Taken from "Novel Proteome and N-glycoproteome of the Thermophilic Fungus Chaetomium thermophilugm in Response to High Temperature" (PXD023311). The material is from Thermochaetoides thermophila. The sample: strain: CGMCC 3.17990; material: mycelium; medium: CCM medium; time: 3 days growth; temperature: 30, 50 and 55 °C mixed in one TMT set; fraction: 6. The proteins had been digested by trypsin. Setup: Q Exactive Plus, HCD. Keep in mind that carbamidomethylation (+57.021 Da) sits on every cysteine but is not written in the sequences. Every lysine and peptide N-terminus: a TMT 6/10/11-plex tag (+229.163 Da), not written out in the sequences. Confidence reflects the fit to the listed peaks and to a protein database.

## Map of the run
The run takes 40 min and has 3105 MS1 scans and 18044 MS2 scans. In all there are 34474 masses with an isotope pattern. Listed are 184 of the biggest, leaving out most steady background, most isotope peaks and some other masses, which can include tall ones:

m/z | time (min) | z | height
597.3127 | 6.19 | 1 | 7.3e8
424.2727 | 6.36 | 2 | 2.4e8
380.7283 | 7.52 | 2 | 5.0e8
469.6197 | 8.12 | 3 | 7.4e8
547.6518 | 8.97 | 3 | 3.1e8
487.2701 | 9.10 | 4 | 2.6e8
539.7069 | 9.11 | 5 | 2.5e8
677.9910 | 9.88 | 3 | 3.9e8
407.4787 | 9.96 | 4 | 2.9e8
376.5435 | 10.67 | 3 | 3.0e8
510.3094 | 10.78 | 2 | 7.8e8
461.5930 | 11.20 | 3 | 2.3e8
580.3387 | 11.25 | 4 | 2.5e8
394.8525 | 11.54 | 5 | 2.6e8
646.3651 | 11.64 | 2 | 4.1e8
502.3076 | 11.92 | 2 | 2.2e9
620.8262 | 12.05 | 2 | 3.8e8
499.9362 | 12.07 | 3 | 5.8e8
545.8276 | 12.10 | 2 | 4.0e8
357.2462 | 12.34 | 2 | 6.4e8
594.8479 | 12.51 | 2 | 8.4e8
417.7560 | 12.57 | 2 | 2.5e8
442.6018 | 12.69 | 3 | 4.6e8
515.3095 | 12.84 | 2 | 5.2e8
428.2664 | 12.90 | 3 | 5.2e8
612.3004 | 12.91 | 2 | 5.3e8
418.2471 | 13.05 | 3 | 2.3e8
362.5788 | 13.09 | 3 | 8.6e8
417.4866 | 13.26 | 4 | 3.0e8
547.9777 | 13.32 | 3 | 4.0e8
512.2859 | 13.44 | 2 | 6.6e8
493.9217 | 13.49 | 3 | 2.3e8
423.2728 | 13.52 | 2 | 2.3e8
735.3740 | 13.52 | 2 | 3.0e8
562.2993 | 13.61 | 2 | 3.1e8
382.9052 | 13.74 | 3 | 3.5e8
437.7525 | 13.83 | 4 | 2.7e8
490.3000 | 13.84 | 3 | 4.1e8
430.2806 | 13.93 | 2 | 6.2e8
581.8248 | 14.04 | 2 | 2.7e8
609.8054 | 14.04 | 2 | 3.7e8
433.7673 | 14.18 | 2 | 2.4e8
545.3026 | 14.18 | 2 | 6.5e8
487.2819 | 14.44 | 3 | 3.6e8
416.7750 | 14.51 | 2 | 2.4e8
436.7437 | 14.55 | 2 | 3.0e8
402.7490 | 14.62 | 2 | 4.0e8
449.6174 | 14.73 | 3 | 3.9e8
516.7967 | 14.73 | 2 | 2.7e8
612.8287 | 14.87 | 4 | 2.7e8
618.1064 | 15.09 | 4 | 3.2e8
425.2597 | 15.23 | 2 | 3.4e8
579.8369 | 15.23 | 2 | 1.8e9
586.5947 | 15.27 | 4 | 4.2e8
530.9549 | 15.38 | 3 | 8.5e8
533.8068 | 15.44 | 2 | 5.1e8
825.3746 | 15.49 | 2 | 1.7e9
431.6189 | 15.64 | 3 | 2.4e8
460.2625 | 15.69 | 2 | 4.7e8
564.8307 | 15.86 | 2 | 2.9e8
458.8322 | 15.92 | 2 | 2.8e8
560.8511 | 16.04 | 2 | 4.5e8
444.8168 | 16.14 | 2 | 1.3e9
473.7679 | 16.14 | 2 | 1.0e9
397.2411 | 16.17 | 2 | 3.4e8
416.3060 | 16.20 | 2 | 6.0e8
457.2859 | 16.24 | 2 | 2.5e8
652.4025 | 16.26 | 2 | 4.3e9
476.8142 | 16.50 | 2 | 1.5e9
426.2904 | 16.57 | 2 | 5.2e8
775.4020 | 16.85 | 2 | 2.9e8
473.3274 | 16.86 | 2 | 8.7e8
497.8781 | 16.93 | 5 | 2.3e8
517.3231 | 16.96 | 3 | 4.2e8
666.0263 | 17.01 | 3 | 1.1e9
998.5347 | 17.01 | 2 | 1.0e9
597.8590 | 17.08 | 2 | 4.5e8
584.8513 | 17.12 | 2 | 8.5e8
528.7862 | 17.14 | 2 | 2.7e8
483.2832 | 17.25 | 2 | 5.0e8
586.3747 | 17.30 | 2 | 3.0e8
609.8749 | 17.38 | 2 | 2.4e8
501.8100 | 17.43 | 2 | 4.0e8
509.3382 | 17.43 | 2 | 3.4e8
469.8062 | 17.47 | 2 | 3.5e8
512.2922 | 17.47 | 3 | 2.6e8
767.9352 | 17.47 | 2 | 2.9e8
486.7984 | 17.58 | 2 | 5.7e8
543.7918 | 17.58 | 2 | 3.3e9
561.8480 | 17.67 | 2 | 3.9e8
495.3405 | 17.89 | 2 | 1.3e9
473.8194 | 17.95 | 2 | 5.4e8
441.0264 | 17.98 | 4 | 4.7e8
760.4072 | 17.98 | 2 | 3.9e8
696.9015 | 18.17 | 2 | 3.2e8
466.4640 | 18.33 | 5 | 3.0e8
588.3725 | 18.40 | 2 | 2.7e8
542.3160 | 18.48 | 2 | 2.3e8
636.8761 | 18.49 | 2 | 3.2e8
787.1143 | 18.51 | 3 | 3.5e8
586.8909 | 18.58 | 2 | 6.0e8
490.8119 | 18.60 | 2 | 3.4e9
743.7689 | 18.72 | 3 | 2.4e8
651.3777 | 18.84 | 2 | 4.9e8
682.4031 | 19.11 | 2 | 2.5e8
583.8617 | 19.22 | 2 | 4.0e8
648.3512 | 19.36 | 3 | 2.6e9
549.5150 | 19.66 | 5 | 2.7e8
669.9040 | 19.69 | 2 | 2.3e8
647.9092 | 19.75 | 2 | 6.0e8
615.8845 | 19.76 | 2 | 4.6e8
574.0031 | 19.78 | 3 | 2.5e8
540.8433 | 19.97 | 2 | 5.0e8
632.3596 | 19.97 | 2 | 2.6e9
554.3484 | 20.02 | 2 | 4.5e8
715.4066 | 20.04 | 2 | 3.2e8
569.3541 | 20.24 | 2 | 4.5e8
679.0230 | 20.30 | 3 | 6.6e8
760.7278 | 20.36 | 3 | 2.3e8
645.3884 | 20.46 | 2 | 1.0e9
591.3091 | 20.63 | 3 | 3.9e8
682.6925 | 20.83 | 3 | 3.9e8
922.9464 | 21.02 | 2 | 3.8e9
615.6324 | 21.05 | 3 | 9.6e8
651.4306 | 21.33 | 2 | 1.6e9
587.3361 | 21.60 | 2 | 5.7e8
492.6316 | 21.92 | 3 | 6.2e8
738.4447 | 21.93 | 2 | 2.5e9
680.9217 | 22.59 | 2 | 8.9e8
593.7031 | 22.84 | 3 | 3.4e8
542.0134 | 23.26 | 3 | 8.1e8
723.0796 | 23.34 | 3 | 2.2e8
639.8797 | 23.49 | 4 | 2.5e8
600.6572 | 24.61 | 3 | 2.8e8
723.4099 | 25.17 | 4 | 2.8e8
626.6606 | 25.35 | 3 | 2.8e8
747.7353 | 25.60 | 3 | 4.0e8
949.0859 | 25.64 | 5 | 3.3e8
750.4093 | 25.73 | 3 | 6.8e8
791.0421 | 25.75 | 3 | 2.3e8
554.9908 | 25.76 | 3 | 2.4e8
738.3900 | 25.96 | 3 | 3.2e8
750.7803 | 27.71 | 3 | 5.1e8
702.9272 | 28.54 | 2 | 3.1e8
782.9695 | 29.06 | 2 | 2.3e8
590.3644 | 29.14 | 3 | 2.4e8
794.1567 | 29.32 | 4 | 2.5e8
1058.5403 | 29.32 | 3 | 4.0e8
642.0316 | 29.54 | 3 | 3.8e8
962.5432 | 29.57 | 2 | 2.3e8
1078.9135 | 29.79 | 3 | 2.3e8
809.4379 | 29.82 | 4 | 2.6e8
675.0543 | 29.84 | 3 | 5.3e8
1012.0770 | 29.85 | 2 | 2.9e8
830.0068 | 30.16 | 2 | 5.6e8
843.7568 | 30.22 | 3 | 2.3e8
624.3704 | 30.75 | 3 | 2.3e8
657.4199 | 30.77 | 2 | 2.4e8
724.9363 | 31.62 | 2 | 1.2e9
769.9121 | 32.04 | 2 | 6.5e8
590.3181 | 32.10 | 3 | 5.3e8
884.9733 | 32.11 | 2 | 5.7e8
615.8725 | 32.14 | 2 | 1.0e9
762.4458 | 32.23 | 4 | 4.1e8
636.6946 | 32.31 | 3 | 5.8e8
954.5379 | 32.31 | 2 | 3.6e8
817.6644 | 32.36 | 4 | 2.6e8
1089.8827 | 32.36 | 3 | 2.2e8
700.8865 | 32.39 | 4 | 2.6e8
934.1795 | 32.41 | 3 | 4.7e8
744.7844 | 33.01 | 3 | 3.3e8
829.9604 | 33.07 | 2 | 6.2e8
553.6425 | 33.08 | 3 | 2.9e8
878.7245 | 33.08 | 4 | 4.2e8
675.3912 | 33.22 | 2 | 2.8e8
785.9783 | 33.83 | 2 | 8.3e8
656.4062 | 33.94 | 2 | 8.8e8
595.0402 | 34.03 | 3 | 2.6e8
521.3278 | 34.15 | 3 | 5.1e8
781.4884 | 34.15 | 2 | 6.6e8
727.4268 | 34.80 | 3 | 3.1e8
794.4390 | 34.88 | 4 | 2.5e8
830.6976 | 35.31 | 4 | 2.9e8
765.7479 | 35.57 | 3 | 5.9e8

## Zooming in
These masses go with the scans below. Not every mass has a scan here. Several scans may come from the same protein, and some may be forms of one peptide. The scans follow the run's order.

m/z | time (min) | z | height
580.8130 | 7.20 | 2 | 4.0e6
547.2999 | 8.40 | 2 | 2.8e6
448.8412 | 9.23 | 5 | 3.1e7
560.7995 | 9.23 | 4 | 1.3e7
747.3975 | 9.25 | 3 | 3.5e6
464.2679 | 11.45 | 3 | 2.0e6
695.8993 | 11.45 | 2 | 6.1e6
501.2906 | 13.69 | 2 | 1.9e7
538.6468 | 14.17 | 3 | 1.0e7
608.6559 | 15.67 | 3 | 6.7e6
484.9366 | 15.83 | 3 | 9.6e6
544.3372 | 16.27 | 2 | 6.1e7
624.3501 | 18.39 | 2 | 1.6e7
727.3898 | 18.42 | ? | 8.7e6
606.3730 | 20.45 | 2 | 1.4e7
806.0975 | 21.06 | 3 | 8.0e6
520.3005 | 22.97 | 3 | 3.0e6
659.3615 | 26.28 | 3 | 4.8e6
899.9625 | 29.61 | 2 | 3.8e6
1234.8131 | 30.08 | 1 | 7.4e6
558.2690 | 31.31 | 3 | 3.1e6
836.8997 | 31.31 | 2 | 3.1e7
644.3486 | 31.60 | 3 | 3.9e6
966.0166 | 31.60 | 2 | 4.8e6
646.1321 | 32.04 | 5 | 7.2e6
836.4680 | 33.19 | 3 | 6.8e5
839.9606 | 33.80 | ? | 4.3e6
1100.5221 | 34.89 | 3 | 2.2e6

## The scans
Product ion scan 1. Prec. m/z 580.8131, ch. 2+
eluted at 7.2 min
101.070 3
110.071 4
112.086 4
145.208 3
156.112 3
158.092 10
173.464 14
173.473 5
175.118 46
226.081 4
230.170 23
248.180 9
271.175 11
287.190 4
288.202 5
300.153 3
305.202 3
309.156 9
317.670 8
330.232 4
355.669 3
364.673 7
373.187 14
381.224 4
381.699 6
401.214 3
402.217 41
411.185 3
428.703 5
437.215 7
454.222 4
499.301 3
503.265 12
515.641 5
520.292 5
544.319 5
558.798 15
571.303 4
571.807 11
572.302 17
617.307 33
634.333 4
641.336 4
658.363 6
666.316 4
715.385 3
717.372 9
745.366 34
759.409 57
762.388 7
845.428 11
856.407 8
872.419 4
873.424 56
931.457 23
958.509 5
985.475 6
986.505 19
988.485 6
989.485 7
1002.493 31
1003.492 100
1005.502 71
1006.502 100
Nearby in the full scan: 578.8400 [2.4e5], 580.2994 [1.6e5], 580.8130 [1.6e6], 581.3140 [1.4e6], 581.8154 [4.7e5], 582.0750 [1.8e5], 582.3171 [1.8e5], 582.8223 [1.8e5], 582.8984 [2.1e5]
Peptide: GDTNQQIR
Probability correct: 0.99
Other possibilities: none in contention
Source protein: DNA replication licensing factor MCM5 (CTHT_0028550, G0S7R5, Chaetomium thermophilum)
Annotated peaks:
immonium Q	101.070
immonium R-NH3	112.086
y1-NH3	158.092
y1	175.118
tag ion	230.170
y2-NH3	271.175
b1	287.190
y2	288.202
b2	402.217
b3	503.265
y4	544.319
prec-H2O++	571.807
prec-NH3++	572.302
b4	617.307
y5-NH3	641.336
y5	658.363
a5	717.372
b5	745.366
y6	759.409
a6	845.428
b6	873.424
a7	958.509
b7	986.505

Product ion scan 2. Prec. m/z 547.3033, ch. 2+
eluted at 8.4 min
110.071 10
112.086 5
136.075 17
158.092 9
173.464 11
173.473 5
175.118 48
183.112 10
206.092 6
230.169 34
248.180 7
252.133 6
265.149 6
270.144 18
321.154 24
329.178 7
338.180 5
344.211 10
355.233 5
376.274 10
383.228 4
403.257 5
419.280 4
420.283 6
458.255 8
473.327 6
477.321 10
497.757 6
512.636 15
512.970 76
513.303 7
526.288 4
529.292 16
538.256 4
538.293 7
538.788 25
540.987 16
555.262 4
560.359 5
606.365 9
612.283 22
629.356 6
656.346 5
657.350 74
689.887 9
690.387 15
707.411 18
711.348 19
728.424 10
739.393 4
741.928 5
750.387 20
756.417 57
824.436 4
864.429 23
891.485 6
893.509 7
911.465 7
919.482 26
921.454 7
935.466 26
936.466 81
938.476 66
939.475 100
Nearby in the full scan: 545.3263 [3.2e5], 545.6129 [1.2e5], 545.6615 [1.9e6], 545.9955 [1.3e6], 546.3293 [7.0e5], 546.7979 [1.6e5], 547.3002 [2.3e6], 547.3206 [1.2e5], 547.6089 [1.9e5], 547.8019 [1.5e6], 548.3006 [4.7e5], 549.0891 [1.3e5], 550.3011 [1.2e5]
Peptide: NGGAQVYR
Probability correct: 0.90
Other possibilities: none in contention
Source protein: DNA replication licensing factor MCM5 (CTHT_0028550, G0S7R5, Chaetomium thermophilum)
Annotated peaks:
immonium R-NH3	112.086
immonium Y	136.075
y1-NH3	158.092
y1	175.118
tag ion	230.169
y2-NH3	321.154
y2	338.180
b1	344.211
b3	458.255
b4	529.292
prec-H2O++	538.293
prec-NH3++	538.788
a5	629.356
b5	657.350
a6	728.424
b6-NH3	739.393
y7	750.387
b6	756.417
a7	891.485
b7	919.482

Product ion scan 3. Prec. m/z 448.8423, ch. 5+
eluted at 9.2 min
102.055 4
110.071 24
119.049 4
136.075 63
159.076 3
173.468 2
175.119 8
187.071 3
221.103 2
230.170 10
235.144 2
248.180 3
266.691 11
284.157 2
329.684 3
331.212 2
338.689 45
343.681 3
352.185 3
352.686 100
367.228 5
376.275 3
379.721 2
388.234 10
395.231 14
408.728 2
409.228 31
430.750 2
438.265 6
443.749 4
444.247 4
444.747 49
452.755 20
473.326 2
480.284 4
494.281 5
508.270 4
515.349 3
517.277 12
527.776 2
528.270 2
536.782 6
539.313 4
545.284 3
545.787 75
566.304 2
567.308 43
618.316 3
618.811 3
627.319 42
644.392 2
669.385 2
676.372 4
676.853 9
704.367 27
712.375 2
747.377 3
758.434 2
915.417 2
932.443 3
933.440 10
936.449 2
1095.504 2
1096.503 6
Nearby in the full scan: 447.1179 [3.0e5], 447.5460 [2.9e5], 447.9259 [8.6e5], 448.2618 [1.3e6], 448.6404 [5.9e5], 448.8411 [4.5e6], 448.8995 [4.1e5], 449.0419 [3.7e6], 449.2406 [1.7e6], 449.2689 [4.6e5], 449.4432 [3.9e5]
Peptide: HAEHIAVYGEENEKR
Probability correct: 0.99
Other possibilities: none in contention
Source protein: Glutamine synthetase (CTHT_0003770, G0RZQ2, Chaetomium thermophilum)
Annotated peaks:
immonium E	102.055
immonium H	110.071
immonium Y	136.075
GE-CO internal	159.076
y1	175.119
GE internal	187.071
tag ion	230.170
y2++	266.691
b3++	284.157
y3++	331.212
b4-H2O++	343.681
b4++	352.686
b1	367.228
y4-NH3++	379.721
y4++	388.234
b5++	409.228
b2	438.265
y5-H2O++	443.749
y5-H2O++ isotope	444.247
b6++	444.747
y5++	452.755
b7++	494.281
y6-H2O++	508.270
y2-NH3	515.349
y6++	517.277
y7-H2O++	536.782
a3	539.313
y7++	545.787
b3	567.308
y8-H2O++	618.316
y8-NH3++	618.811
y8++	627.319
y3-NH3	644.392
a4	676.372
y9++	676.853
b4	704.367
y10++	712.375
y4-NH3	758.434

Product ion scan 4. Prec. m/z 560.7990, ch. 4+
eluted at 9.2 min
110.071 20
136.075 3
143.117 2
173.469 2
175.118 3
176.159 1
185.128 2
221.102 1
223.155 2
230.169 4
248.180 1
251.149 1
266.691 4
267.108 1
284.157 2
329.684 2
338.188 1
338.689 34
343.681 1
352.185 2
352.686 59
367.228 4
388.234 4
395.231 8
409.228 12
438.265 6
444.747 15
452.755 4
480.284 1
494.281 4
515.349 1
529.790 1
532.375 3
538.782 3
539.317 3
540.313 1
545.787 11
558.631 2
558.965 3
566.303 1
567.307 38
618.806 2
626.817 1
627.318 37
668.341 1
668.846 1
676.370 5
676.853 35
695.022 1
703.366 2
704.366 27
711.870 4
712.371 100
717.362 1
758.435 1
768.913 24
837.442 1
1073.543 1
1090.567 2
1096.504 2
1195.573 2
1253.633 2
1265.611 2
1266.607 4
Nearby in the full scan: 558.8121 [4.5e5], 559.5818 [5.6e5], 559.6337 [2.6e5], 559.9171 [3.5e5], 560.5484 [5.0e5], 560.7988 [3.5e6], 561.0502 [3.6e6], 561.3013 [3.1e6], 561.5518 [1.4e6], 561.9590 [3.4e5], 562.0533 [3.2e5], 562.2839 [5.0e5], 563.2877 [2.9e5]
The same neutral mass as scan 3, at another charge and at about the same time. The peaks in common include that scan's y1, y2++, y4++, y5++, y7++, y8++, y9++ and y10++.
Peptide: HAEHIAVYGEENEKR
Probability correct: 0.99
Other possibilities: none in contention
Source protein: Glutamine synthetase (CTHT_0003770, G0RZQ2, Chaetomium thermophilum)
Annotated peaks:
immonium H	110.071
immonium Y	136.075
y1	175.118
IA internal	185.128
HI-CO internal	223.155
tag ion	230.169
HI internal	251.149
y2++	266.691
EH internal	267.108
b3++	284.157
b4-H2O++	343.681
b4++	352.686
b1	367.228
y4++	388.234
b5++	409.228
b2	438.265
b6++	444.747
y5++	452.755
b7++	494.281
y2-NH3	515.349
y2	532.375
a3	539.317
y7++	545.787
y12+++	558.631
y12+++ isotope	558.965
b3	567.307
y8-NH3++	618.806
y8++	627.318
y9-NH3++	668.341
b10++	668.846
a4	676.370
y9++	676.853
y10-H2O++	703.366
b4	704.366
y10++	712.371
y4-NH3	758.435
y11++	768.913
y12++	837.442
y7-NH3	1073.543
y7	1090.567
y8	1253.633

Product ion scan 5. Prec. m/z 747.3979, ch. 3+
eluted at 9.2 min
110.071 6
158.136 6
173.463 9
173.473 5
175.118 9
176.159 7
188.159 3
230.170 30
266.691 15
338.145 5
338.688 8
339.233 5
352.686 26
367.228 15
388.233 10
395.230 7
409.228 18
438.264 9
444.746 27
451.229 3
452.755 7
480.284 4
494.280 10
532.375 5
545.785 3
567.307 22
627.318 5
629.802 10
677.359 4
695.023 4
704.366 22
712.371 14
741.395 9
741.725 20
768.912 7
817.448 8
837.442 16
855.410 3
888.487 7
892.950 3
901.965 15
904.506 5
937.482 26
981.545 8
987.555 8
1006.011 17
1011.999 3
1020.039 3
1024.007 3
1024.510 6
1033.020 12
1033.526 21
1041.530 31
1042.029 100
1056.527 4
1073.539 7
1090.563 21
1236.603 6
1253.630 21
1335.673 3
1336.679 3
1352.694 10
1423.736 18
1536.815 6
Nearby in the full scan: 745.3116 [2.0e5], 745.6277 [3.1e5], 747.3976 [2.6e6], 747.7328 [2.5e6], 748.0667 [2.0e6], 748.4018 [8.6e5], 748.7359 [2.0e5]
The same neutral mass as scan 3, at another charge and at about the same time. Shared peaks include that scan's b7++, y1, y2++, y4++, y5++, y7++, y8++ and y10++.
Peptide: HAEHIAVYGEENEKR
Probability correct: 0.99
Other possibilities: none in contention
Source protein: Glutamine synthetase (CTHT_0003770, G0RZQ2, Chaetomium thermophilum)
Annotated peaks:
immonium H	110.071
y1	175.118
tag ion	230.170
y2++	266.691
AEH internal	338.145
a1	339.233
b4++	352.686
b1	367.228
y4++	388.233
b5++	409.228
b2	438.264
b6++	444.746
AEHI internal	451.229
y5++	452.755
b7++	494.280
y2	532.375
y7++	545.785
b3	567.307
y8++	627.318
b4	704.366
y10++	712.371
prec-H2O+++	741.395
prec-NH3+++	741.725
y11++	768.912
b5	817.448
y12++	837.442
b6	888.487
y13-H2O++	892.950
y13++	901.965
y5	904.506
y14++	937.482
b7	987.555
b14++	1033.526
y7-NH3	1073.539
y7	1090.563
y8-NH3	1236.603
y8	1253.630
y9-NH3	1335.673
b10	1336.679
y9	1352.694
y10	1423.736
y11	1536.815

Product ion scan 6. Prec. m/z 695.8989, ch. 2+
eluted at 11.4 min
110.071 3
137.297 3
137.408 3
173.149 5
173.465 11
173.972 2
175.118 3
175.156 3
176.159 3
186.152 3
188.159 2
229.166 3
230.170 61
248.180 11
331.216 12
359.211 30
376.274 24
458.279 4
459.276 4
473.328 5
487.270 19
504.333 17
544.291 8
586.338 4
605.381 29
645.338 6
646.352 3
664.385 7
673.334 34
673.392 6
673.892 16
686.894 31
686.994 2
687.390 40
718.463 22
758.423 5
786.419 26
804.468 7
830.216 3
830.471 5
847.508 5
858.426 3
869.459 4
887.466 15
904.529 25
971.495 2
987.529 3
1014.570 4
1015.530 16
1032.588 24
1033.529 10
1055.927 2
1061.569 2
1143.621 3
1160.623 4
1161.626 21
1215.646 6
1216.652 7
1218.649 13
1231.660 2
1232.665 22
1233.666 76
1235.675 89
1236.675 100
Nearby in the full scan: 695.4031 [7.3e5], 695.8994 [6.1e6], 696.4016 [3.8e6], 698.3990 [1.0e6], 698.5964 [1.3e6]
Peptide: EQGEITQK
Probability correct: 0.99
Other possibilities: none in contention
Source protein: ABC transporter domain-containing protein (CTHT_0041040, G0SA53, Chaetomium thermophilum)
Annotated peaks:
tag ion	230.170
a1	331.216
b1	359.211
y1	376.274
a2	459.276
b2	487.270
y2	504.333
b3	544.291
y3	605.381
a4	645.338
b4	673.334
prec-H2O++	686.894
prec-NH3++	687.390
y4	718.463
a5	758.423
b5	786.419
y5	847.508
b6-H2O	869.459
b6	887.466
y6	904.529
a7	987.529
y7-H2O	1014.570
b7	1015.530
y7	1032.588

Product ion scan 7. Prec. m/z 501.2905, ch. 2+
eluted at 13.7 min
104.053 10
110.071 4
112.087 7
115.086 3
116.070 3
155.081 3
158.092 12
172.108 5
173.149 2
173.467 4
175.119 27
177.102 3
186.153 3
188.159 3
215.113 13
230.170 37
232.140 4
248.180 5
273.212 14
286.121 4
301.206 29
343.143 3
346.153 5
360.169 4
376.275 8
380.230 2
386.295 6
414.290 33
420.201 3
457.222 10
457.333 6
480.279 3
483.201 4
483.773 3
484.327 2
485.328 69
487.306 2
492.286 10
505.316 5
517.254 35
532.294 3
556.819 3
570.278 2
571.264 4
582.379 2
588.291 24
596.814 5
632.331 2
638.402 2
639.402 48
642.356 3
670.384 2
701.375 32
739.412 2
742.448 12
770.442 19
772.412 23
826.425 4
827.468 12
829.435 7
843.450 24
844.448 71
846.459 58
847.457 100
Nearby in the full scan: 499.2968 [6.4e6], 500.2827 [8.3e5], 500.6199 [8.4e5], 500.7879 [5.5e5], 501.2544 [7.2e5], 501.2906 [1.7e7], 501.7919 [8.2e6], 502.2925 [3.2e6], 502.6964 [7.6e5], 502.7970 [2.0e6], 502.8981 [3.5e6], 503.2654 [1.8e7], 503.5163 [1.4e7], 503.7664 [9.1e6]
Peptide: ALAPGMGR
Probability correct: 0.99
Other possibilities: none in contention
Source protein: Putative antiviral protein (CTHT_0001720, G0RZ51, Chaetomium thermophilum)
Annotated peaks:
immonium M	104.053
immonium R-NH3	112.087
PG internal	155.081
y1-NH3	158.092
y1	175.119
y2-NH3	215.113
tag ion	230.170
y2	232.140
a1	273.212
PGM internal	286.121
b1	301.206
PGMG internal	343.143
y3-NH3	346.153
a2	386.295
b2	414.290
y4	420.201
a3	457.333
b3	485.328
prec-H2O++	492.286
y5	517.254
y6-NH3	571.264
b4	582.379
y6	588.291
b5	639.402
y7	701.375
a6	742.448
b6	770.442
b7	827.468

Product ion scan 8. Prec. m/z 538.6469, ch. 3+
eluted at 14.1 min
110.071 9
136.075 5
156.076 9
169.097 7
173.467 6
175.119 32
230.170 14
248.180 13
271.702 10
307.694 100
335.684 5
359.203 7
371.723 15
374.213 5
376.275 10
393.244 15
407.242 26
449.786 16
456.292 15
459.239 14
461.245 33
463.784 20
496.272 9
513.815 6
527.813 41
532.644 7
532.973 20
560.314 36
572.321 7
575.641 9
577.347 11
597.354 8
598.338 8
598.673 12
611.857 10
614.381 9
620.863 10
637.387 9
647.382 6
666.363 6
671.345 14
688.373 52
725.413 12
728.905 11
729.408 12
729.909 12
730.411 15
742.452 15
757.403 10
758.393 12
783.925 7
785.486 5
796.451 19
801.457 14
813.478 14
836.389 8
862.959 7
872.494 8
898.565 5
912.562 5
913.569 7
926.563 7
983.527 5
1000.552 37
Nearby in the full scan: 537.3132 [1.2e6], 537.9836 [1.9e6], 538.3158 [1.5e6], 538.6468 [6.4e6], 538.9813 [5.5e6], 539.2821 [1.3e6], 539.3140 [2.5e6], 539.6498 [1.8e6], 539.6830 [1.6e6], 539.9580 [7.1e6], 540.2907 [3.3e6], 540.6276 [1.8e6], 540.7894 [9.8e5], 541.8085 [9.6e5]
Peptide: RLDQAIQVSAQR
Probability correct: 0.99
Other possibilities: none in contention
Source protein: ABC transporter domain-containing protein (CTHT_0041040, G0SA53, Chaetomium thermophilum)
Annotated peaks:
y1	175.119
tag ion	230.170
b3++	307.694
y6-H2O++	335.684
b4++	371.723
y3	374.213
b5++	407.242
y4	461.245
b6++	463.784
b7++	527.813
prec-H2O+++	532.644
prec-NH3+++	532.973
y5	560.314
b8++	577.347
b3-NH3	597.354
b9-H2O++	611.857
b3	614.381
b9++	620.863
b10-H2O++	647.382
y6-NH3	671.345
y6	688.373
b4-NH3	725.413
a5	785.486
b5-NH3	796.451
y7	801.457
b5	813.478
y8	872.494
a6	898.565
b6	926.563
y9-NH3	983.527
y9	1000.552

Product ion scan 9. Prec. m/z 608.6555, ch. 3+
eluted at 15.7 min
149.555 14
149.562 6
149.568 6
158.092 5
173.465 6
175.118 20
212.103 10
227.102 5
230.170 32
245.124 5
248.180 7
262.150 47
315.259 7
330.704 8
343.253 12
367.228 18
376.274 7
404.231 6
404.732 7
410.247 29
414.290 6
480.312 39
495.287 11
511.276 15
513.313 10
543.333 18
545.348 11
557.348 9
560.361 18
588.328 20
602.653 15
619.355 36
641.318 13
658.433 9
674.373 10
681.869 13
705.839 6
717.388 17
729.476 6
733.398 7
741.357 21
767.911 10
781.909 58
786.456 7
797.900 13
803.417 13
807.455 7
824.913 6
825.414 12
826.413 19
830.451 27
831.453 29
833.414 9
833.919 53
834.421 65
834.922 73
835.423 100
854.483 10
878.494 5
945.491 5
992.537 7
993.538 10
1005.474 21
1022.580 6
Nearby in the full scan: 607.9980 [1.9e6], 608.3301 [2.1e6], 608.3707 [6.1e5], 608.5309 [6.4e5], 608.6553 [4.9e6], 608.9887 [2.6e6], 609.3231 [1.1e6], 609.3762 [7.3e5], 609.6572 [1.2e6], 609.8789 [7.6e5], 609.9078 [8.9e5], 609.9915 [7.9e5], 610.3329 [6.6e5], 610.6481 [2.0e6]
Peptide: LAEMESDKAESR
Probability correct: 0.99
Other possibilities: none in contention
Source protein: ABC transporter domain-containing protein (CTHT_0041040, G0SA53, Chaetomium thermophilum)
Annotated peaks:
y1-NH3	158.092
y1	175.118
tag ion	230.170
y2-NH3	245.124
y2	262.150
a1	315.259
b1	343.253
y5++	410.247
b2	414.290
y7++	511.276
b3	543.333
prec-H2O+++	602.653
y9++	641.318
b4	674.373
b8++	681.869
y10++	705.839
b9++	717.388
y11++	741.357
b10++	781.909
b5	803.417
b7	1005.474

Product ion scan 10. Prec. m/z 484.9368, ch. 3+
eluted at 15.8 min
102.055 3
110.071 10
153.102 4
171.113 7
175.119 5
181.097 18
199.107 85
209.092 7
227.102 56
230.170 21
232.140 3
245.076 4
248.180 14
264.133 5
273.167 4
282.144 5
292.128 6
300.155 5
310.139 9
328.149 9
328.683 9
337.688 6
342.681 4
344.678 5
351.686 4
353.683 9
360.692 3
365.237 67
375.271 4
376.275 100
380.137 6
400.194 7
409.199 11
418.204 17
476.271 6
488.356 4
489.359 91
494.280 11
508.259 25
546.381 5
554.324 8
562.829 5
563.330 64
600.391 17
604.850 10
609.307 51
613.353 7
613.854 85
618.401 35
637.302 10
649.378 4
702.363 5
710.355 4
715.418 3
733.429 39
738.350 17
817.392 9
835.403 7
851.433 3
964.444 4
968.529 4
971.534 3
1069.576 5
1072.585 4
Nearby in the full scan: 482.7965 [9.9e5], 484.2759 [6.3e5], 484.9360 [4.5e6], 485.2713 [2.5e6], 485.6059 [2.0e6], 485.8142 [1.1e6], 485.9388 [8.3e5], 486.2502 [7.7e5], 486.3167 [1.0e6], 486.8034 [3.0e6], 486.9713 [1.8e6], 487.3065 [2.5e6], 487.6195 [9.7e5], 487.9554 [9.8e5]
Peptide: AEFEEEIK
Probability correct: 0.50
Other possibilities: another sequence or form (0.50)
Source protein: Uncharacterized protein (CTHT_0067290, G0SGR5, Chaetomium thermophilum), if the peptide is right
Annotated peaks:
immonium E	102.055
tag ion	230.170
y1	376.275
y2	489.359
y3-H2O	600.391
y3	618.401
b5-H2O	817.392
b5	835.403
b6	964.444

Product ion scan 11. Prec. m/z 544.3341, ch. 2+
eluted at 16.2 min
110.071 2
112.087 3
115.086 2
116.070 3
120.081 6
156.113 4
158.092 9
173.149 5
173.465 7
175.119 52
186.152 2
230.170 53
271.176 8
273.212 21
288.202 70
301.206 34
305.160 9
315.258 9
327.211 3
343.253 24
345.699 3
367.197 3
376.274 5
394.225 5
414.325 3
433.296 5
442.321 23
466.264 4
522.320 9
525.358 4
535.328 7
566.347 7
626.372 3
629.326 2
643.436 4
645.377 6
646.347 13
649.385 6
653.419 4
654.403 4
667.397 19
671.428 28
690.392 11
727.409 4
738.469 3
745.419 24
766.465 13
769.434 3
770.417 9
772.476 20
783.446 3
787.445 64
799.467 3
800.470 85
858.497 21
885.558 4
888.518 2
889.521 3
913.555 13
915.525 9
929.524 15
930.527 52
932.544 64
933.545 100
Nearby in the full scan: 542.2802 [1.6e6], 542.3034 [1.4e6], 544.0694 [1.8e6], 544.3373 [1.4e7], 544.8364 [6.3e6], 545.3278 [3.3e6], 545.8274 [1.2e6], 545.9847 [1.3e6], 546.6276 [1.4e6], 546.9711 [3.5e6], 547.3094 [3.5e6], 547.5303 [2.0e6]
Peptide: LVTQEIR
Probability correct: 0.80
Other possibilities: another sequence or form (0.20)
Source protein: Uncharacterized protein (CTHT_0020030, G0S382, Chaetomium thermophilum), if the peptide is right
Annotated peaks:
immonium R-NH3	112.087
y1-NH3	158.092
y1	175.119
tag ion	230.170
y2-NH3	271.176
y2	288.202
a1	315.258
b1	343.253
a2	414.325
b2	442.321
b3-H2O	525.358
prec-H2O++	535.328
y5-NH3	629.326
a4	643.436
y5	646.347
b4-H2O	653.419
b4-NH3	654.403
b4	671.428
y6-H2O	727.409
y6	745.419
a5	772.476
b5-NH3	783.446
b5	800.470
a6	885.558
b6	913.555
Another precursor seems to contribute: APPATVFR, charge 2, m/z 544.32; its peaks: b4 566.347, b5 667.397, y6 690.392, b6 766.465, y7 787.445

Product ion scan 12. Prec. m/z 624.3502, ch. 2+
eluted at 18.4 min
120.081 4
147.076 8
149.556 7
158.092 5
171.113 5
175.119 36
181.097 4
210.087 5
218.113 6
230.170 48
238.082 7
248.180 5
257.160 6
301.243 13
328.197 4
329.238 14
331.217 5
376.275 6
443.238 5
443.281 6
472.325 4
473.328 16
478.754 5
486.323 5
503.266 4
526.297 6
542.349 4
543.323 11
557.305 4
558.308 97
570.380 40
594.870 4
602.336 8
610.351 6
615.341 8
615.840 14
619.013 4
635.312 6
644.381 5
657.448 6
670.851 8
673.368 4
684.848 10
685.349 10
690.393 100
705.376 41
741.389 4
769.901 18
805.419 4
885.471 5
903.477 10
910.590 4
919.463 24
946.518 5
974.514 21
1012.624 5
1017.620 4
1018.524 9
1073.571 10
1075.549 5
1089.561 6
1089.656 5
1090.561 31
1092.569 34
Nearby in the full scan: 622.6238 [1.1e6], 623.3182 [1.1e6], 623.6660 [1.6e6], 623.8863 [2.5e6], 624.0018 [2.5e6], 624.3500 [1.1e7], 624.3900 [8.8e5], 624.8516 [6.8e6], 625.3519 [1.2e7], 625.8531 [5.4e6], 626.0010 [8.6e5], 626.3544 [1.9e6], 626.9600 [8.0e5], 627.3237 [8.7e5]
Peptide: VNDFPTAVR
Probability correct: 0.99
Other possibilities: none in contention
Source protein: Cytochrome c oxidase subunit 6, mitochondrial (CTHT_0028390, G0S7J7, Chaetomium thermophilum)
Annotated peaks:
immonium F	120.081
y1-NH3	158.092
AV internal	171.113
y1	175.119
tag ion	230.170
y2-NH3	257.160
a1	301.243
y3-NH3	328.197
b1	329.238
b2	443.281
y5-NH3	526.297
y5	543.323
b3	558.308
prec-H2O++	615.341
prec-NH3++	615.840
y6-NH3	673.368
y6	690.393
b4	705.376
y7	805.419
b6-H2O	885.471
b6	903.477
y8	919.463
a7	946.518
b7	974.514

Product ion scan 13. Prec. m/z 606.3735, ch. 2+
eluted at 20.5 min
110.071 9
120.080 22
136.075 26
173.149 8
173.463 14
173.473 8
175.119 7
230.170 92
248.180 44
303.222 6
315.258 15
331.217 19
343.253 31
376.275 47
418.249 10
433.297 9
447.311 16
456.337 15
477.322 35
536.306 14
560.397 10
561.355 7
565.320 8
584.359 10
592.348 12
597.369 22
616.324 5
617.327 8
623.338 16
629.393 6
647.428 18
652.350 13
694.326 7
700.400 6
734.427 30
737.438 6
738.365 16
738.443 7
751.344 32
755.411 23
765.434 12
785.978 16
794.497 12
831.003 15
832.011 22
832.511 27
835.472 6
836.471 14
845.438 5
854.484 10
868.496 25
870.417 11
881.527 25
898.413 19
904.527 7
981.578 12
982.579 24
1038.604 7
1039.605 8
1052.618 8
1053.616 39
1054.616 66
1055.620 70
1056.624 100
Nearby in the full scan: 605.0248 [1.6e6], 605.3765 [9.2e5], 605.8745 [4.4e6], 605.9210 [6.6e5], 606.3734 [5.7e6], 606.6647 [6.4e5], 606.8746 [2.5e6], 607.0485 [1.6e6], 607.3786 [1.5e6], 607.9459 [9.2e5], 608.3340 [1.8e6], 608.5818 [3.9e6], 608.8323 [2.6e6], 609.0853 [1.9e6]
Peptide: TSFSLAK
Probability correct: 0.99
Other possibilities: none in contention
Source protein: tRNA (adenine(58)-N(1))-methyltransferase non-catalytic subunit TRM6 (CTHT_0020790, G0S3F1, Chaetomium thermophilum)
Annotated peaks:
immonium F	120.080
tag ion	230.170
a1	303.222
b1	331.217
y1	376.275
b2	418.249
y2	447.311
y3	560.397
b3	565.320
prec-H2O++	597.369
y4	647.428
b4	652.350
a5	737.438
b5	765.434
y5	794.497
b6	836.471
y6	881.527

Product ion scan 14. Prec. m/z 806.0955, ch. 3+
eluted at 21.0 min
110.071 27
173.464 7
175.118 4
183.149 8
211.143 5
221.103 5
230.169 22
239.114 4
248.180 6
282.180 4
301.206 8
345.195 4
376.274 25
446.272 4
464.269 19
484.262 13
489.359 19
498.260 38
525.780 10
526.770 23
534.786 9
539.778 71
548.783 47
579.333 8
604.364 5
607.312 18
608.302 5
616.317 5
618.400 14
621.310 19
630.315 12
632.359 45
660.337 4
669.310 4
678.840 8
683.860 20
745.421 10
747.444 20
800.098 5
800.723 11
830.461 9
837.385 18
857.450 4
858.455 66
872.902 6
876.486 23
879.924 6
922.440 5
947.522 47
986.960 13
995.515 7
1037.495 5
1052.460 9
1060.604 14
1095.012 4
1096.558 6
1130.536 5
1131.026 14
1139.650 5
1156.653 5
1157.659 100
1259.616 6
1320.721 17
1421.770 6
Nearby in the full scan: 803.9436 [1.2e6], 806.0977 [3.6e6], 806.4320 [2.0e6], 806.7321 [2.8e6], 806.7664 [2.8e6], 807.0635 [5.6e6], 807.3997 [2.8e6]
Peptide: AYPAPEHTYPIAEEELK
Probability correct: 0.99
Other possibilities: none in contention
Source protein: 3-methyl-2-oxobutanoate hydroxymethyltransferase (CTHT_0040620, G0SA12, Chaetomium thermophilum)
Annotated peaks:
immonium H	110.071
PI-CO internal	183.149
PI internal	211.143
HT-H2O internal	221.103
tag ion	230.169
HT internal	239.114
PIA internal	282.180
b1	301.206
y1	376.274
b2	464.269
y2	489.359
b7++	498.260
b8-H2O++	539.778
b8++	548.783
y8++	579.333
a4	604.364
y3	618.400
b9-H2O++	621.310
b9++	630.315
b4	632.359
PIAEEE internal	669.310
b10++	678.840
y4	747.444
prec-H2O+++	800.098
a6	830.461
b6	858.455
y5	876.486
y6	947.522
b7	995.515
y7	1060.604
b8	1096.558
y8-H2O	1139.650
y8	1157.659
b9	1259.616
y9	1320.721
y10	1421.770

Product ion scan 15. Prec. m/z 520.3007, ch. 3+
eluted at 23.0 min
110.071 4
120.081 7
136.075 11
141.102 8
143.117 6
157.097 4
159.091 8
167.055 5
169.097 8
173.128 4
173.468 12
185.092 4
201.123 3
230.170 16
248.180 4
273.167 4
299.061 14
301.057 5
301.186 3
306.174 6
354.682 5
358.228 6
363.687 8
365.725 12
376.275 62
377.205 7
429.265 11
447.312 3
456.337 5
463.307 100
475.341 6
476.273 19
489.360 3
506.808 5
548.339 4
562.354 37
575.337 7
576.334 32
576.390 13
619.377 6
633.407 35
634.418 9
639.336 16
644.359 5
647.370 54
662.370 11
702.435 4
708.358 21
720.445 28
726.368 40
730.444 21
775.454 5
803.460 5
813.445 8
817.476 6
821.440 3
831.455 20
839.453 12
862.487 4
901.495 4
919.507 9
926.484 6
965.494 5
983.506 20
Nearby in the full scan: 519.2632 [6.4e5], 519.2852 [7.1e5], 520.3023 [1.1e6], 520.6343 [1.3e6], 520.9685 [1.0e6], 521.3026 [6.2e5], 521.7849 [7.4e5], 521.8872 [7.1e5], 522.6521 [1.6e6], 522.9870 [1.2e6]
Peptide: M[+15.9949]VYSLSGLSK
Probability correct: 0.99
Other possibilities: none in contention
Source protein: Putative antiviral protein (CTHT_0001720, G0RZ51, Chaetomium thermophilum)
Annotated peaks:
immonium Y	136.075
SL-CO internal	173.128
SL internal	201.123
tag ion	230.170
y1	376.275
b1	377.205
y2	463.307
b2	476.273
b3-CH4SO	575.337
y3	576.390
y4	633.407
b3	639.336
b4-CH4SO	662.370
y5-H2O	702.435
b4-H2O	708.358
y5	720.445
b4	726.368
b5-CH4SO	775.454
b5-H2O	821.440
b5	839.453
b6-CH4SO	862.487
b7-CH4SO	919.507
b6	926.484
b7-H2O	965.494
b7	983.506

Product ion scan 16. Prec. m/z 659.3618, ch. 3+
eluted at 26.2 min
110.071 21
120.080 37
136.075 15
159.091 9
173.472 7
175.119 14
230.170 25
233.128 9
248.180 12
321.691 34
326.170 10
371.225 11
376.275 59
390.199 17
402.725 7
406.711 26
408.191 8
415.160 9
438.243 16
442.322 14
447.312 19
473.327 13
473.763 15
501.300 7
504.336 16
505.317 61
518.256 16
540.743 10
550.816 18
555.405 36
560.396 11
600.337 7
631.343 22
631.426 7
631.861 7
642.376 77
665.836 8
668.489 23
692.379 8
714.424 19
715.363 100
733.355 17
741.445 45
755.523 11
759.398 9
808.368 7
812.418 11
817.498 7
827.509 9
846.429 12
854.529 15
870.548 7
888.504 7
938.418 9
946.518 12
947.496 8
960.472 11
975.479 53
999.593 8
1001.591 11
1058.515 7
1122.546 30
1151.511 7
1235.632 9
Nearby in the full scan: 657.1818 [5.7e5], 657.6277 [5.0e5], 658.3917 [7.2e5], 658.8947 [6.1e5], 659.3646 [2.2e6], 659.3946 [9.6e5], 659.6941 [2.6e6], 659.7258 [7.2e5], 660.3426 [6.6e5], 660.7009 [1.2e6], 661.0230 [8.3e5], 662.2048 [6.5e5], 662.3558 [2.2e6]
Peptide: CPLDPYFIVHEK
Probability correct: 0.99
Other possibilities: none in contention
Source protein: DNA replication licensing factor MCM5 (CTHT_0028550, G0S7R5, Chaetomium thermophilum)
Annotated peaks:
immonium H	110.071
immonium F	120.080
immonium Y	136.075
tag ion	230.170
y3++	321.691
PLD internal	326.170
y4++	371.225
y1	376.275
b1	390.199
PYF internal	408.191
y6++	501.300
y2	505.317
b3	600.337
y3	642.376
b4	715.363
PLDPYF internal	733.355
y4	741.445
b5	812.418
y5	854.529
b6	975.479
y6	1001.591
b7	1122.546
b8	1235.632

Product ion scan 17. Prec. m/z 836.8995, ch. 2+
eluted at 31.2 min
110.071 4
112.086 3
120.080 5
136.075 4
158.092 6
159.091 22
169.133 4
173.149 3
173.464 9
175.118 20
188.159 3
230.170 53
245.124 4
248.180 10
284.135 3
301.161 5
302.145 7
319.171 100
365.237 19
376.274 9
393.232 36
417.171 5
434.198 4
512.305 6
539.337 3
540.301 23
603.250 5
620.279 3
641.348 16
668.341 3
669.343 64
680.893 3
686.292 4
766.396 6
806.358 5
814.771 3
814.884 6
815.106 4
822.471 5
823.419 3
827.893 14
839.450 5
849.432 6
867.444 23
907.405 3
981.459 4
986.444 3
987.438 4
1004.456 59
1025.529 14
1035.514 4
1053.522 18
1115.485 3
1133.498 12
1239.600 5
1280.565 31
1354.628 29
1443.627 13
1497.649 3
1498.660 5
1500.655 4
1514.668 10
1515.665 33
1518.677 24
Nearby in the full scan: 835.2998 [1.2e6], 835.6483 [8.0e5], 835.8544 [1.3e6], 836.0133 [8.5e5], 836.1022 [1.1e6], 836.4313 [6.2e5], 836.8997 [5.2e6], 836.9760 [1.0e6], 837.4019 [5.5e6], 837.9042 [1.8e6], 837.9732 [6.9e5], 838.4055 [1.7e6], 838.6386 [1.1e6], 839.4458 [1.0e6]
Peptide: YFEPTWWDGSR
Probability correct: 0.99
Other possibilities: none in contention
Source protein: asparagine synthase (glutamine-hydrolyzing) (CTHT_0063130, G0SEB2, Chaetomium thermophilum)
Annotated peaks:
immonium R-NH3	112.086
immonium F	120.080
immonium Y	136.075
y1-NH3	158.092
immonium W	159.091
y1	175.118
tag ion	230.170
y2-NH3	245.124
y3-H2O	301.161
y3-NH3	302.145
y3	319.171
a1	365.237
b1	393.232
y4-NH3	417.171
y4	434.198
a2	512.305
b2	540.301
y5-NH3	603.250
y5	620.279
a3	641.348
b3	669.343
PTWWD internal	686.292
b4	766.396
y6	806.358
prec-H2O++	827.893
a5	839.450
b5-H2O	849.432
b5	867.444
y7	907.405
y8-H2O	986.444
y8-NH3	987.438
y8	1004.456
a6	1025.529
b6-H2O	1035.514
b6	1053.522
y9-H2O	1115.485
y9	1133.498
b7	1239.600
y10	1280.565
b8	1354.628

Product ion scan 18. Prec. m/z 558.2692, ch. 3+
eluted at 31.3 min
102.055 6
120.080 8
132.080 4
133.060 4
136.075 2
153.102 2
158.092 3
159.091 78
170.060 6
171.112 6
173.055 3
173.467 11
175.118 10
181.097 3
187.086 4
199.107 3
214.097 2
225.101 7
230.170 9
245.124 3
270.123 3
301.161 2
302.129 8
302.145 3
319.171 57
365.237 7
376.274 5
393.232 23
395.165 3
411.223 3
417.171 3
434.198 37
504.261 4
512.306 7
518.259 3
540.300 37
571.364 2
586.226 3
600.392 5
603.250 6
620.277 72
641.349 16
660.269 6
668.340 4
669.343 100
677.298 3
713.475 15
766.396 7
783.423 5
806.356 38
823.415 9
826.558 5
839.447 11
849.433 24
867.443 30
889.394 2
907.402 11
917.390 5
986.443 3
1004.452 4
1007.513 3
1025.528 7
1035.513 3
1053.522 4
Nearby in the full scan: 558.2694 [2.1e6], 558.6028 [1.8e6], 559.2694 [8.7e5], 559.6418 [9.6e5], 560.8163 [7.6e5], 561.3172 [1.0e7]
Same neutral mass as scan 17, in a different charge state and at about the same time. Recurring here: that scan's b6, y1, y3, y4, y5, y6, y7 and y8.
Peptide: YFEPTWWDGSR
Probability correct: 0.99
Other possibilities: none in contention
Source protein: asparagine synthase (glutamine-hydrolyzing) (CTHT_0063130, G0SEB2, Chaetomium thermophilum)
Annotated peaks:
immonium E	102.055
immonium F	120.080
immonium Y	136.075
y1-NH3	158.092
immonium W	159.091
PT-CO internal	171.112
DG internal	173.055
y1	175.118
PT-H2O internal	181.097
PT internal	199.107
tag ion	230.170
y2-NH3	245.124
y3-H2O	301.161
y5-NH3++	302.129
y3-NH3	302.145
y3	319.171
a1	365.237
b1	393.232
y6-NH3++	395.165
y4-NH3	417.171
y4	434.198
a2	512.306
b2	540.300
y5-NH3	603.250
y5	620.277
a3	641.349
b3	669.343
b4	766.396
y6	806.356
a5	839.447
b5-H2O	849.433
b5	867.443
y7-H2O	889.394
y7	907.402
y8-H2O	986.443
y8	1004.452
a6	1025.528
b6-H2O	1035.513
b6	1053.522

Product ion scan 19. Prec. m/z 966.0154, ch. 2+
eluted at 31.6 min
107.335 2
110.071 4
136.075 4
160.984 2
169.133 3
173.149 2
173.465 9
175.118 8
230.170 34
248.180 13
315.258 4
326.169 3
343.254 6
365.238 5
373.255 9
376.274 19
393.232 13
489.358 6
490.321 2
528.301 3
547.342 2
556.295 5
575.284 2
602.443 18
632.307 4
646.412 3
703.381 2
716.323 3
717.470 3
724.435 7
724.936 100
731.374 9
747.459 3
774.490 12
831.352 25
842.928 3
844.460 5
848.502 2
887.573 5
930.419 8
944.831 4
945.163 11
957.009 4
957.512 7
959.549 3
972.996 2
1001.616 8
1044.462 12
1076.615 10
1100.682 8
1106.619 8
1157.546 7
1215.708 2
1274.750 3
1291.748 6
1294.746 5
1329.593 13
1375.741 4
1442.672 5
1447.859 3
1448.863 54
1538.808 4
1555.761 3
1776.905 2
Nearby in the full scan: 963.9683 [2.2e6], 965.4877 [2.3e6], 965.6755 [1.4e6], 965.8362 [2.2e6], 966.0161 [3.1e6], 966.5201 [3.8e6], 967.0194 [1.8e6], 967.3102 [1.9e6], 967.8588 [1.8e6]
Peptide: YYCDVNIGDLIK
Probability correct: 0.99
Other possibilities: none in contention
Source protein: DNA replication licensing factor MCM5 (CTHT_0028550, G0S7R5, Chaetomium thermophilum)
Annotated peaks:
immonium Y	136.075
tag ion	230.170
a1	365.238
y1	376.274
b1	393.232
y2	489.358
a2	528.301
b2	556.295
y3	602.443
b3	716.323
y4	717.470
y5	774.490
b4	831.352
y6	887.573
b5	930.419
prec-H2O++	957.009
prec-NH3++	957.512
y7	1001.616
b6	1044.462
y8	1100.682
b7	1157.546
y9	1215.708
b9	1329.593
y10	1375.741
b10	1442.672
y11	1538.808
b11	1555.761

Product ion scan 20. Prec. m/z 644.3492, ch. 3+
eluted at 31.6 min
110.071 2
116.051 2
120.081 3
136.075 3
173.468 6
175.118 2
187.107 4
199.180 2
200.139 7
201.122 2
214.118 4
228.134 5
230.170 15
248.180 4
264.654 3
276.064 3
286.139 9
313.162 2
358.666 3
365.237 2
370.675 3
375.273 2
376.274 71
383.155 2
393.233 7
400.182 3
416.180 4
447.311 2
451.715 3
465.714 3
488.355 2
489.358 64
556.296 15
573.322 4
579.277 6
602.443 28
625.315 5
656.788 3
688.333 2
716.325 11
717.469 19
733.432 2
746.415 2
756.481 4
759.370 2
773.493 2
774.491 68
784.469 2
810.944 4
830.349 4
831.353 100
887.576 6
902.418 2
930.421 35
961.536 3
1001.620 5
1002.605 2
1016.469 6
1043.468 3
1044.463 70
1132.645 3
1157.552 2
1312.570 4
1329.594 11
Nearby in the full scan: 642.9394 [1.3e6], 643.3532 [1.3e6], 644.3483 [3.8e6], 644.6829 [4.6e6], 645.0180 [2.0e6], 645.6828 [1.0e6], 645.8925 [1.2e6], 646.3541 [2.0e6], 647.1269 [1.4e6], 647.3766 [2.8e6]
Same neutral mass as scan 19, at another charge and at about the same time. The peaks in common include scan 19's b9, y1, y2, y3, y4, y5, y6 and y7.
Peptide: YYCDVNIGDLIK
Probability correct: 0.99
Other possibilities: none in contention
Source protein: DNA replication licensing factor MCM5 (CTHT_0028550, G0S7R5, Chaetomium thermophilum)
Annotated peaks:
immonium Y	136.075
NI-CO internal	200.139
VN internal	214.118
NI internal	228.134
tag ion	230.170
CD internal	276.064
IGD internal	286.139
a1	365.237
y1	376.274
b1	393.233
NIGD internal	400.182
y2	489.358
b2	556.296
y3	602.443
a3	688.333
b3	716.325
y4	717.469
y5-H2O	756.481
y5	774.491
b4	831.353
y6	887.576
b5	930.421
y7	1001.620
a6	1016.469
b6	1044.463
b7	1157.552
b9-NH3	1312.570
b9	1329.594

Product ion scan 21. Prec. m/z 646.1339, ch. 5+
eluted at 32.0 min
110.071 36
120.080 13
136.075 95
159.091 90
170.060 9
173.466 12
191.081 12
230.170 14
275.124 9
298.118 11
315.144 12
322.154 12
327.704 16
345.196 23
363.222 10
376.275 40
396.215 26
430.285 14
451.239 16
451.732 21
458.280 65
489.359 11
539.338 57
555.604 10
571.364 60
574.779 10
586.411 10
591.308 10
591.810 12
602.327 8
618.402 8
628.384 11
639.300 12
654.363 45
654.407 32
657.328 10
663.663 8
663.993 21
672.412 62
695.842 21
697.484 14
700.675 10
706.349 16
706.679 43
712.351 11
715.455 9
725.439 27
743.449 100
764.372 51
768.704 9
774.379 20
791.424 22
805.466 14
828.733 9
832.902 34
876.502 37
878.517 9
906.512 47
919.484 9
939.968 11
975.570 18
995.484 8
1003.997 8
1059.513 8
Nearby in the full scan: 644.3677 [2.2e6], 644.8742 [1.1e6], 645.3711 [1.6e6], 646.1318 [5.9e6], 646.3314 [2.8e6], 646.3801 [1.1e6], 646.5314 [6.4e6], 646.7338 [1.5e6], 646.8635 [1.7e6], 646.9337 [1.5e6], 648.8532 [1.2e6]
Peptide: DILTAYWQQTIHHLENDQHDYK
Probability correct: 0.99
Other possibilities: none in contention
Source protein: Core Histone H2A/H2B/H3 domain-containing protein (CTHT_0022520, G0S4E4, Chaetomium thermophilum)
Annotated peaks:
immonium H	110.071
immonium Y	136.075
immonium W	159.091
tag ion	230.170
HH internal	275.124
WQ internal	315.144
b1	345.196
y1	376.275
y4++	396.215
a2	430.285
y5-H2O++	451.239
y5-NH3++	451.732
b2	458.280
y2	539.338
y11+++	555.604
b3	571.364
y7++	574.779
y8++	639.300
y3	654.363
b4-H2O	654.407
b4	672.412
y9++	695.842
y15+++	712.351
a5	715.455
b5-H2O	725.439
b5	743.449
y10++	764.372
y16+++	774.379
y4	791.424
y17+++	828.733
y11++	832.902
a6	878.517
b6	906.512
y5	919.484
y13++	939.968
y14-NH3++	995.484
y14++	1003.997
y15-NH3++	1059.513

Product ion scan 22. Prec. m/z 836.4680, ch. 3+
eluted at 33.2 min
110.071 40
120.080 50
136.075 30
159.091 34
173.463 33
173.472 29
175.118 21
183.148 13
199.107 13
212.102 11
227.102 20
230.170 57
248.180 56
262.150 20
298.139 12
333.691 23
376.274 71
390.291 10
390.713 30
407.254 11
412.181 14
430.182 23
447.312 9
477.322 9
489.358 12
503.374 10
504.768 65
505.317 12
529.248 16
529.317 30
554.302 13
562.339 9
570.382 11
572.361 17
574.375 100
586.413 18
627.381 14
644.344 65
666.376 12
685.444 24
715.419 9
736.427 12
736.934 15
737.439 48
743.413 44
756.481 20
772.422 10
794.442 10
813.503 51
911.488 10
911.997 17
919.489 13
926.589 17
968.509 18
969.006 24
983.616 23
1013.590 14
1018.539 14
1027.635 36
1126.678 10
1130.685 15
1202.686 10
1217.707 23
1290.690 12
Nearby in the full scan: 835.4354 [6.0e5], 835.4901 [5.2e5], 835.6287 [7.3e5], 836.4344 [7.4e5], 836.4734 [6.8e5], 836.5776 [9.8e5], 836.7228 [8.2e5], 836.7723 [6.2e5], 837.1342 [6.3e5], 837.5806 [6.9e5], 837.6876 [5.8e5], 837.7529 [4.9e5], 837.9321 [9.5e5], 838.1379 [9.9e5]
Peptide: AASILAGLGFSPEAQQYPTK
Probability correct: 0.99
Other possibilities: none in contention
Source protein: ABC transporter domain-containing protein (CTHT_0041040, G0SA53, Chaetomium thermophilum)
Annotated peaks:
immonium F	120.080
immonium Y	136.075
tag ion	230.170
PEA internal	298.139
y1	376.274
y2	477.322
b4	572.361
y3	574.375
b5	685.444
y4	737.439
b6	756.481
b7	813.503
b8	926.589
b9	983.616
b10	1130.685
b11	1217.707
y9	1290.690

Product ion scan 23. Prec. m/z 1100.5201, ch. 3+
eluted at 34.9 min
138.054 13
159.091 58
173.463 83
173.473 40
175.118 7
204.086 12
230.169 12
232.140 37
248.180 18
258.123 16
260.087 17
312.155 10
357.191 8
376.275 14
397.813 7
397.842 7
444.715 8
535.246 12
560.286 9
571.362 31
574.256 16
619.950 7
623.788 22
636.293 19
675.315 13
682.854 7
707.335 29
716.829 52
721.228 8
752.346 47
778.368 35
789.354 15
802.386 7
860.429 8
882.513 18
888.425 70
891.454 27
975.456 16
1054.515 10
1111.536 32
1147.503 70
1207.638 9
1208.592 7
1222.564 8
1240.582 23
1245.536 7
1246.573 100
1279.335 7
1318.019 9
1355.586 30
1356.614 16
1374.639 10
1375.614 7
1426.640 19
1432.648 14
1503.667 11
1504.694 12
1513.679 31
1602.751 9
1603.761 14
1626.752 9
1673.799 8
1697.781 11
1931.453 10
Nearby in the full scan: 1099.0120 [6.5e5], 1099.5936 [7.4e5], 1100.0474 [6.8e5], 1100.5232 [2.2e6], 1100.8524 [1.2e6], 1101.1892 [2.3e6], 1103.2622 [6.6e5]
Peptide: SNEDGGVSGDVWAVALSADEGYLAATTSDGR
Probability correct: 0.99
Other possibilities: none in contention
Source protein: Putative antiviral protein (CTHT_0001720, G0RZ51, Chaetomium thermophilum)
Annotated peaks:
immonium W	159.091
y1	175.118
tag ion	230.169
y2	232.140
WA internal	258.123
SGD internal	260.087
VWA internal	357.191
y5	535.246
b3	560.286
y6	636.293
b4	675.315
y7	707.335
y8	778.368
b6	789.354
a7	860.429
b7	888.425
y9	891.454
b8	975.456
y10	1054.515
y11	1111.536
b10	1147.503
y12-H2O	1222.564
y12	1240.582
b11	1246.573
y14	1426.640
b12	1432.648
y15	1513.679
b14	1602.751
b14 isotope	1603.761
y16	1626.752
b15	1673.799
y17	1697.781

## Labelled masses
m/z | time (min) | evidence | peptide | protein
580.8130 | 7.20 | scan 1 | GDTNQQIR | DNA replication licensing factor MCM5 (G0S7R5)
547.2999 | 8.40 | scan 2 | NGGAQVYR | DNA replication licensing factor MCM5 (G0S7R5)
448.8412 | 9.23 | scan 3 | HAEHIAVYGEENEKR | Glutamine synthetase (G0RZQ2)
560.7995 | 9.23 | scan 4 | HAEHIAVYGEENEKR | Glutamine synthetase (G0RZQ2)
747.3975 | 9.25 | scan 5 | HAEHIAVYGEENEKR | Glutamine synthetase (G0RZQ2)
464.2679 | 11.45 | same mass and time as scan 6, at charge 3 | EQGEITQK | ABC transporter domain-containing protein (G0SA53)
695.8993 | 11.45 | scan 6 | EQGEITQK | ABC transporter domain-containing protein (G0SA53)
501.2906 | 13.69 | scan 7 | ALAPGMGR | Putative antiviral protein (G0RZ51)
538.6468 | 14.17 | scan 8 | RLDQAIQVSAQR | ABC transporter domain-containing protein (G0SA53)
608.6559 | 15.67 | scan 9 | LAEMESDKAESR | ABC transporter domain-containing protein (G0SA53)
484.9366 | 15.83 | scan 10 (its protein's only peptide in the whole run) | AEFEEEIK (only a guess) | Uncharacterized protein (G0SGR5), if the peptide is right (rests on one peptide)
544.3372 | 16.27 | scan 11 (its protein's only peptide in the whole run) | LVTQEIR (uncertain) | Uncharacterized protein (G0S382), if the peptide is right (rests on one peptide)
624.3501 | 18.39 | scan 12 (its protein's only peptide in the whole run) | VNDFPTAVR | Cytochrome c oxidase subunit 6, mitochondrial (G0S7J7) (rests on one peptide)
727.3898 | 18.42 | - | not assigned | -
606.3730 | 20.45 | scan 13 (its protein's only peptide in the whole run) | TSFSLAK | tRNA (adenine(58)-N(1))-methyltransferase non-catalytic subunit TRM6 (G0S3F1) (rests on one peptide)
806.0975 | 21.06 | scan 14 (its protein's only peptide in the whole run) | AYPAPEHTYPIAEEELK | 3-methyl-2-oxobutanoate hydroxymethyltransferase (G0SA12) (rests on one peptide)
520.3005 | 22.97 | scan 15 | M[+15.9949]VYSLSGLSK | Putative antiviral protein (G0RZ51)
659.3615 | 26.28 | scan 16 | CPLDPYFIVHEK | DNA replication licensing factor MCM5 (G0S7R5)
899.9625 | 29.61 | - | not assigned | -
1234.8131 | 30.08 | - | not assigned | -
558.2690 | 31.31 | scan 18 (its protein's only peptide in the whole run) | YFEPTWWDGSR | asparagine synthase (glutamine-hydrolyzing) (G0SEB2) (rests on one peptide)
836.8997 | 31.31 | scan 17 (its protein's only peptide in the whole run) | YFEPTWWDGSR | asparagine synthase (glutamine-hydrolyzing) (G0SEB2) (rests on one peptide)
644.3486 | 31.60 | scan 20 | YYCDVNIGDLIK | DNA replication licensing factor MCM5 (G0S7R5)
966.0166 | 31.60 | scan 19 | YYCDVNIGDLIK | DNA replication licensing factor MCM5 (G0S7R5)
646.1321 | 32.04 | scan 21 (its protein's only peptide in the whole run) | DILTAYWQQTIHHLENDQHDYK | Core Histone H2A/H2B/H3 domain-containing protein (G0S4E4) (rests on one peptide)
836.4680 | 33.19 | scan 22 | AASILAGLGFSPEAQQYPTK | ABC transporter domain-containing protein (G0SA53)
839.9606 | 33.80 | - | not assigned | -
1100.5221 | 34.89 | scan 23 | SNEDGGVSGDVWAVALSADEGYLAATTSDGR | Putative antiviral protein (G0RZ51)

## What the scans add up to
- Scans 1, 2, 16, 19 and 20: 4 peptides of DNA replication licensing factor MCM5 (CTHT_0028550, G0S7R5, Chaetomium thermophilum). These scans cover residues 20-27, 58-69, 198-209 and 692-699 of its 702 residues.
- Scans 6, 8, 9 and 22: 4 peptides of ABC transporter domain-containing protein (CTHT_0041040, G0SA53, Chaetomium thermophilum). These scans cover residues 96-107, 287-294 and 333-364 of its 750 residues.
- Scans 7, 15 and 23: 3 peptides of Putative antiviral protein (CTHT_0001720, G0RZ51, Chaetomium thermophilum). These scans cover residues 110-140, 197-206 and 307-314 of its 336 residues.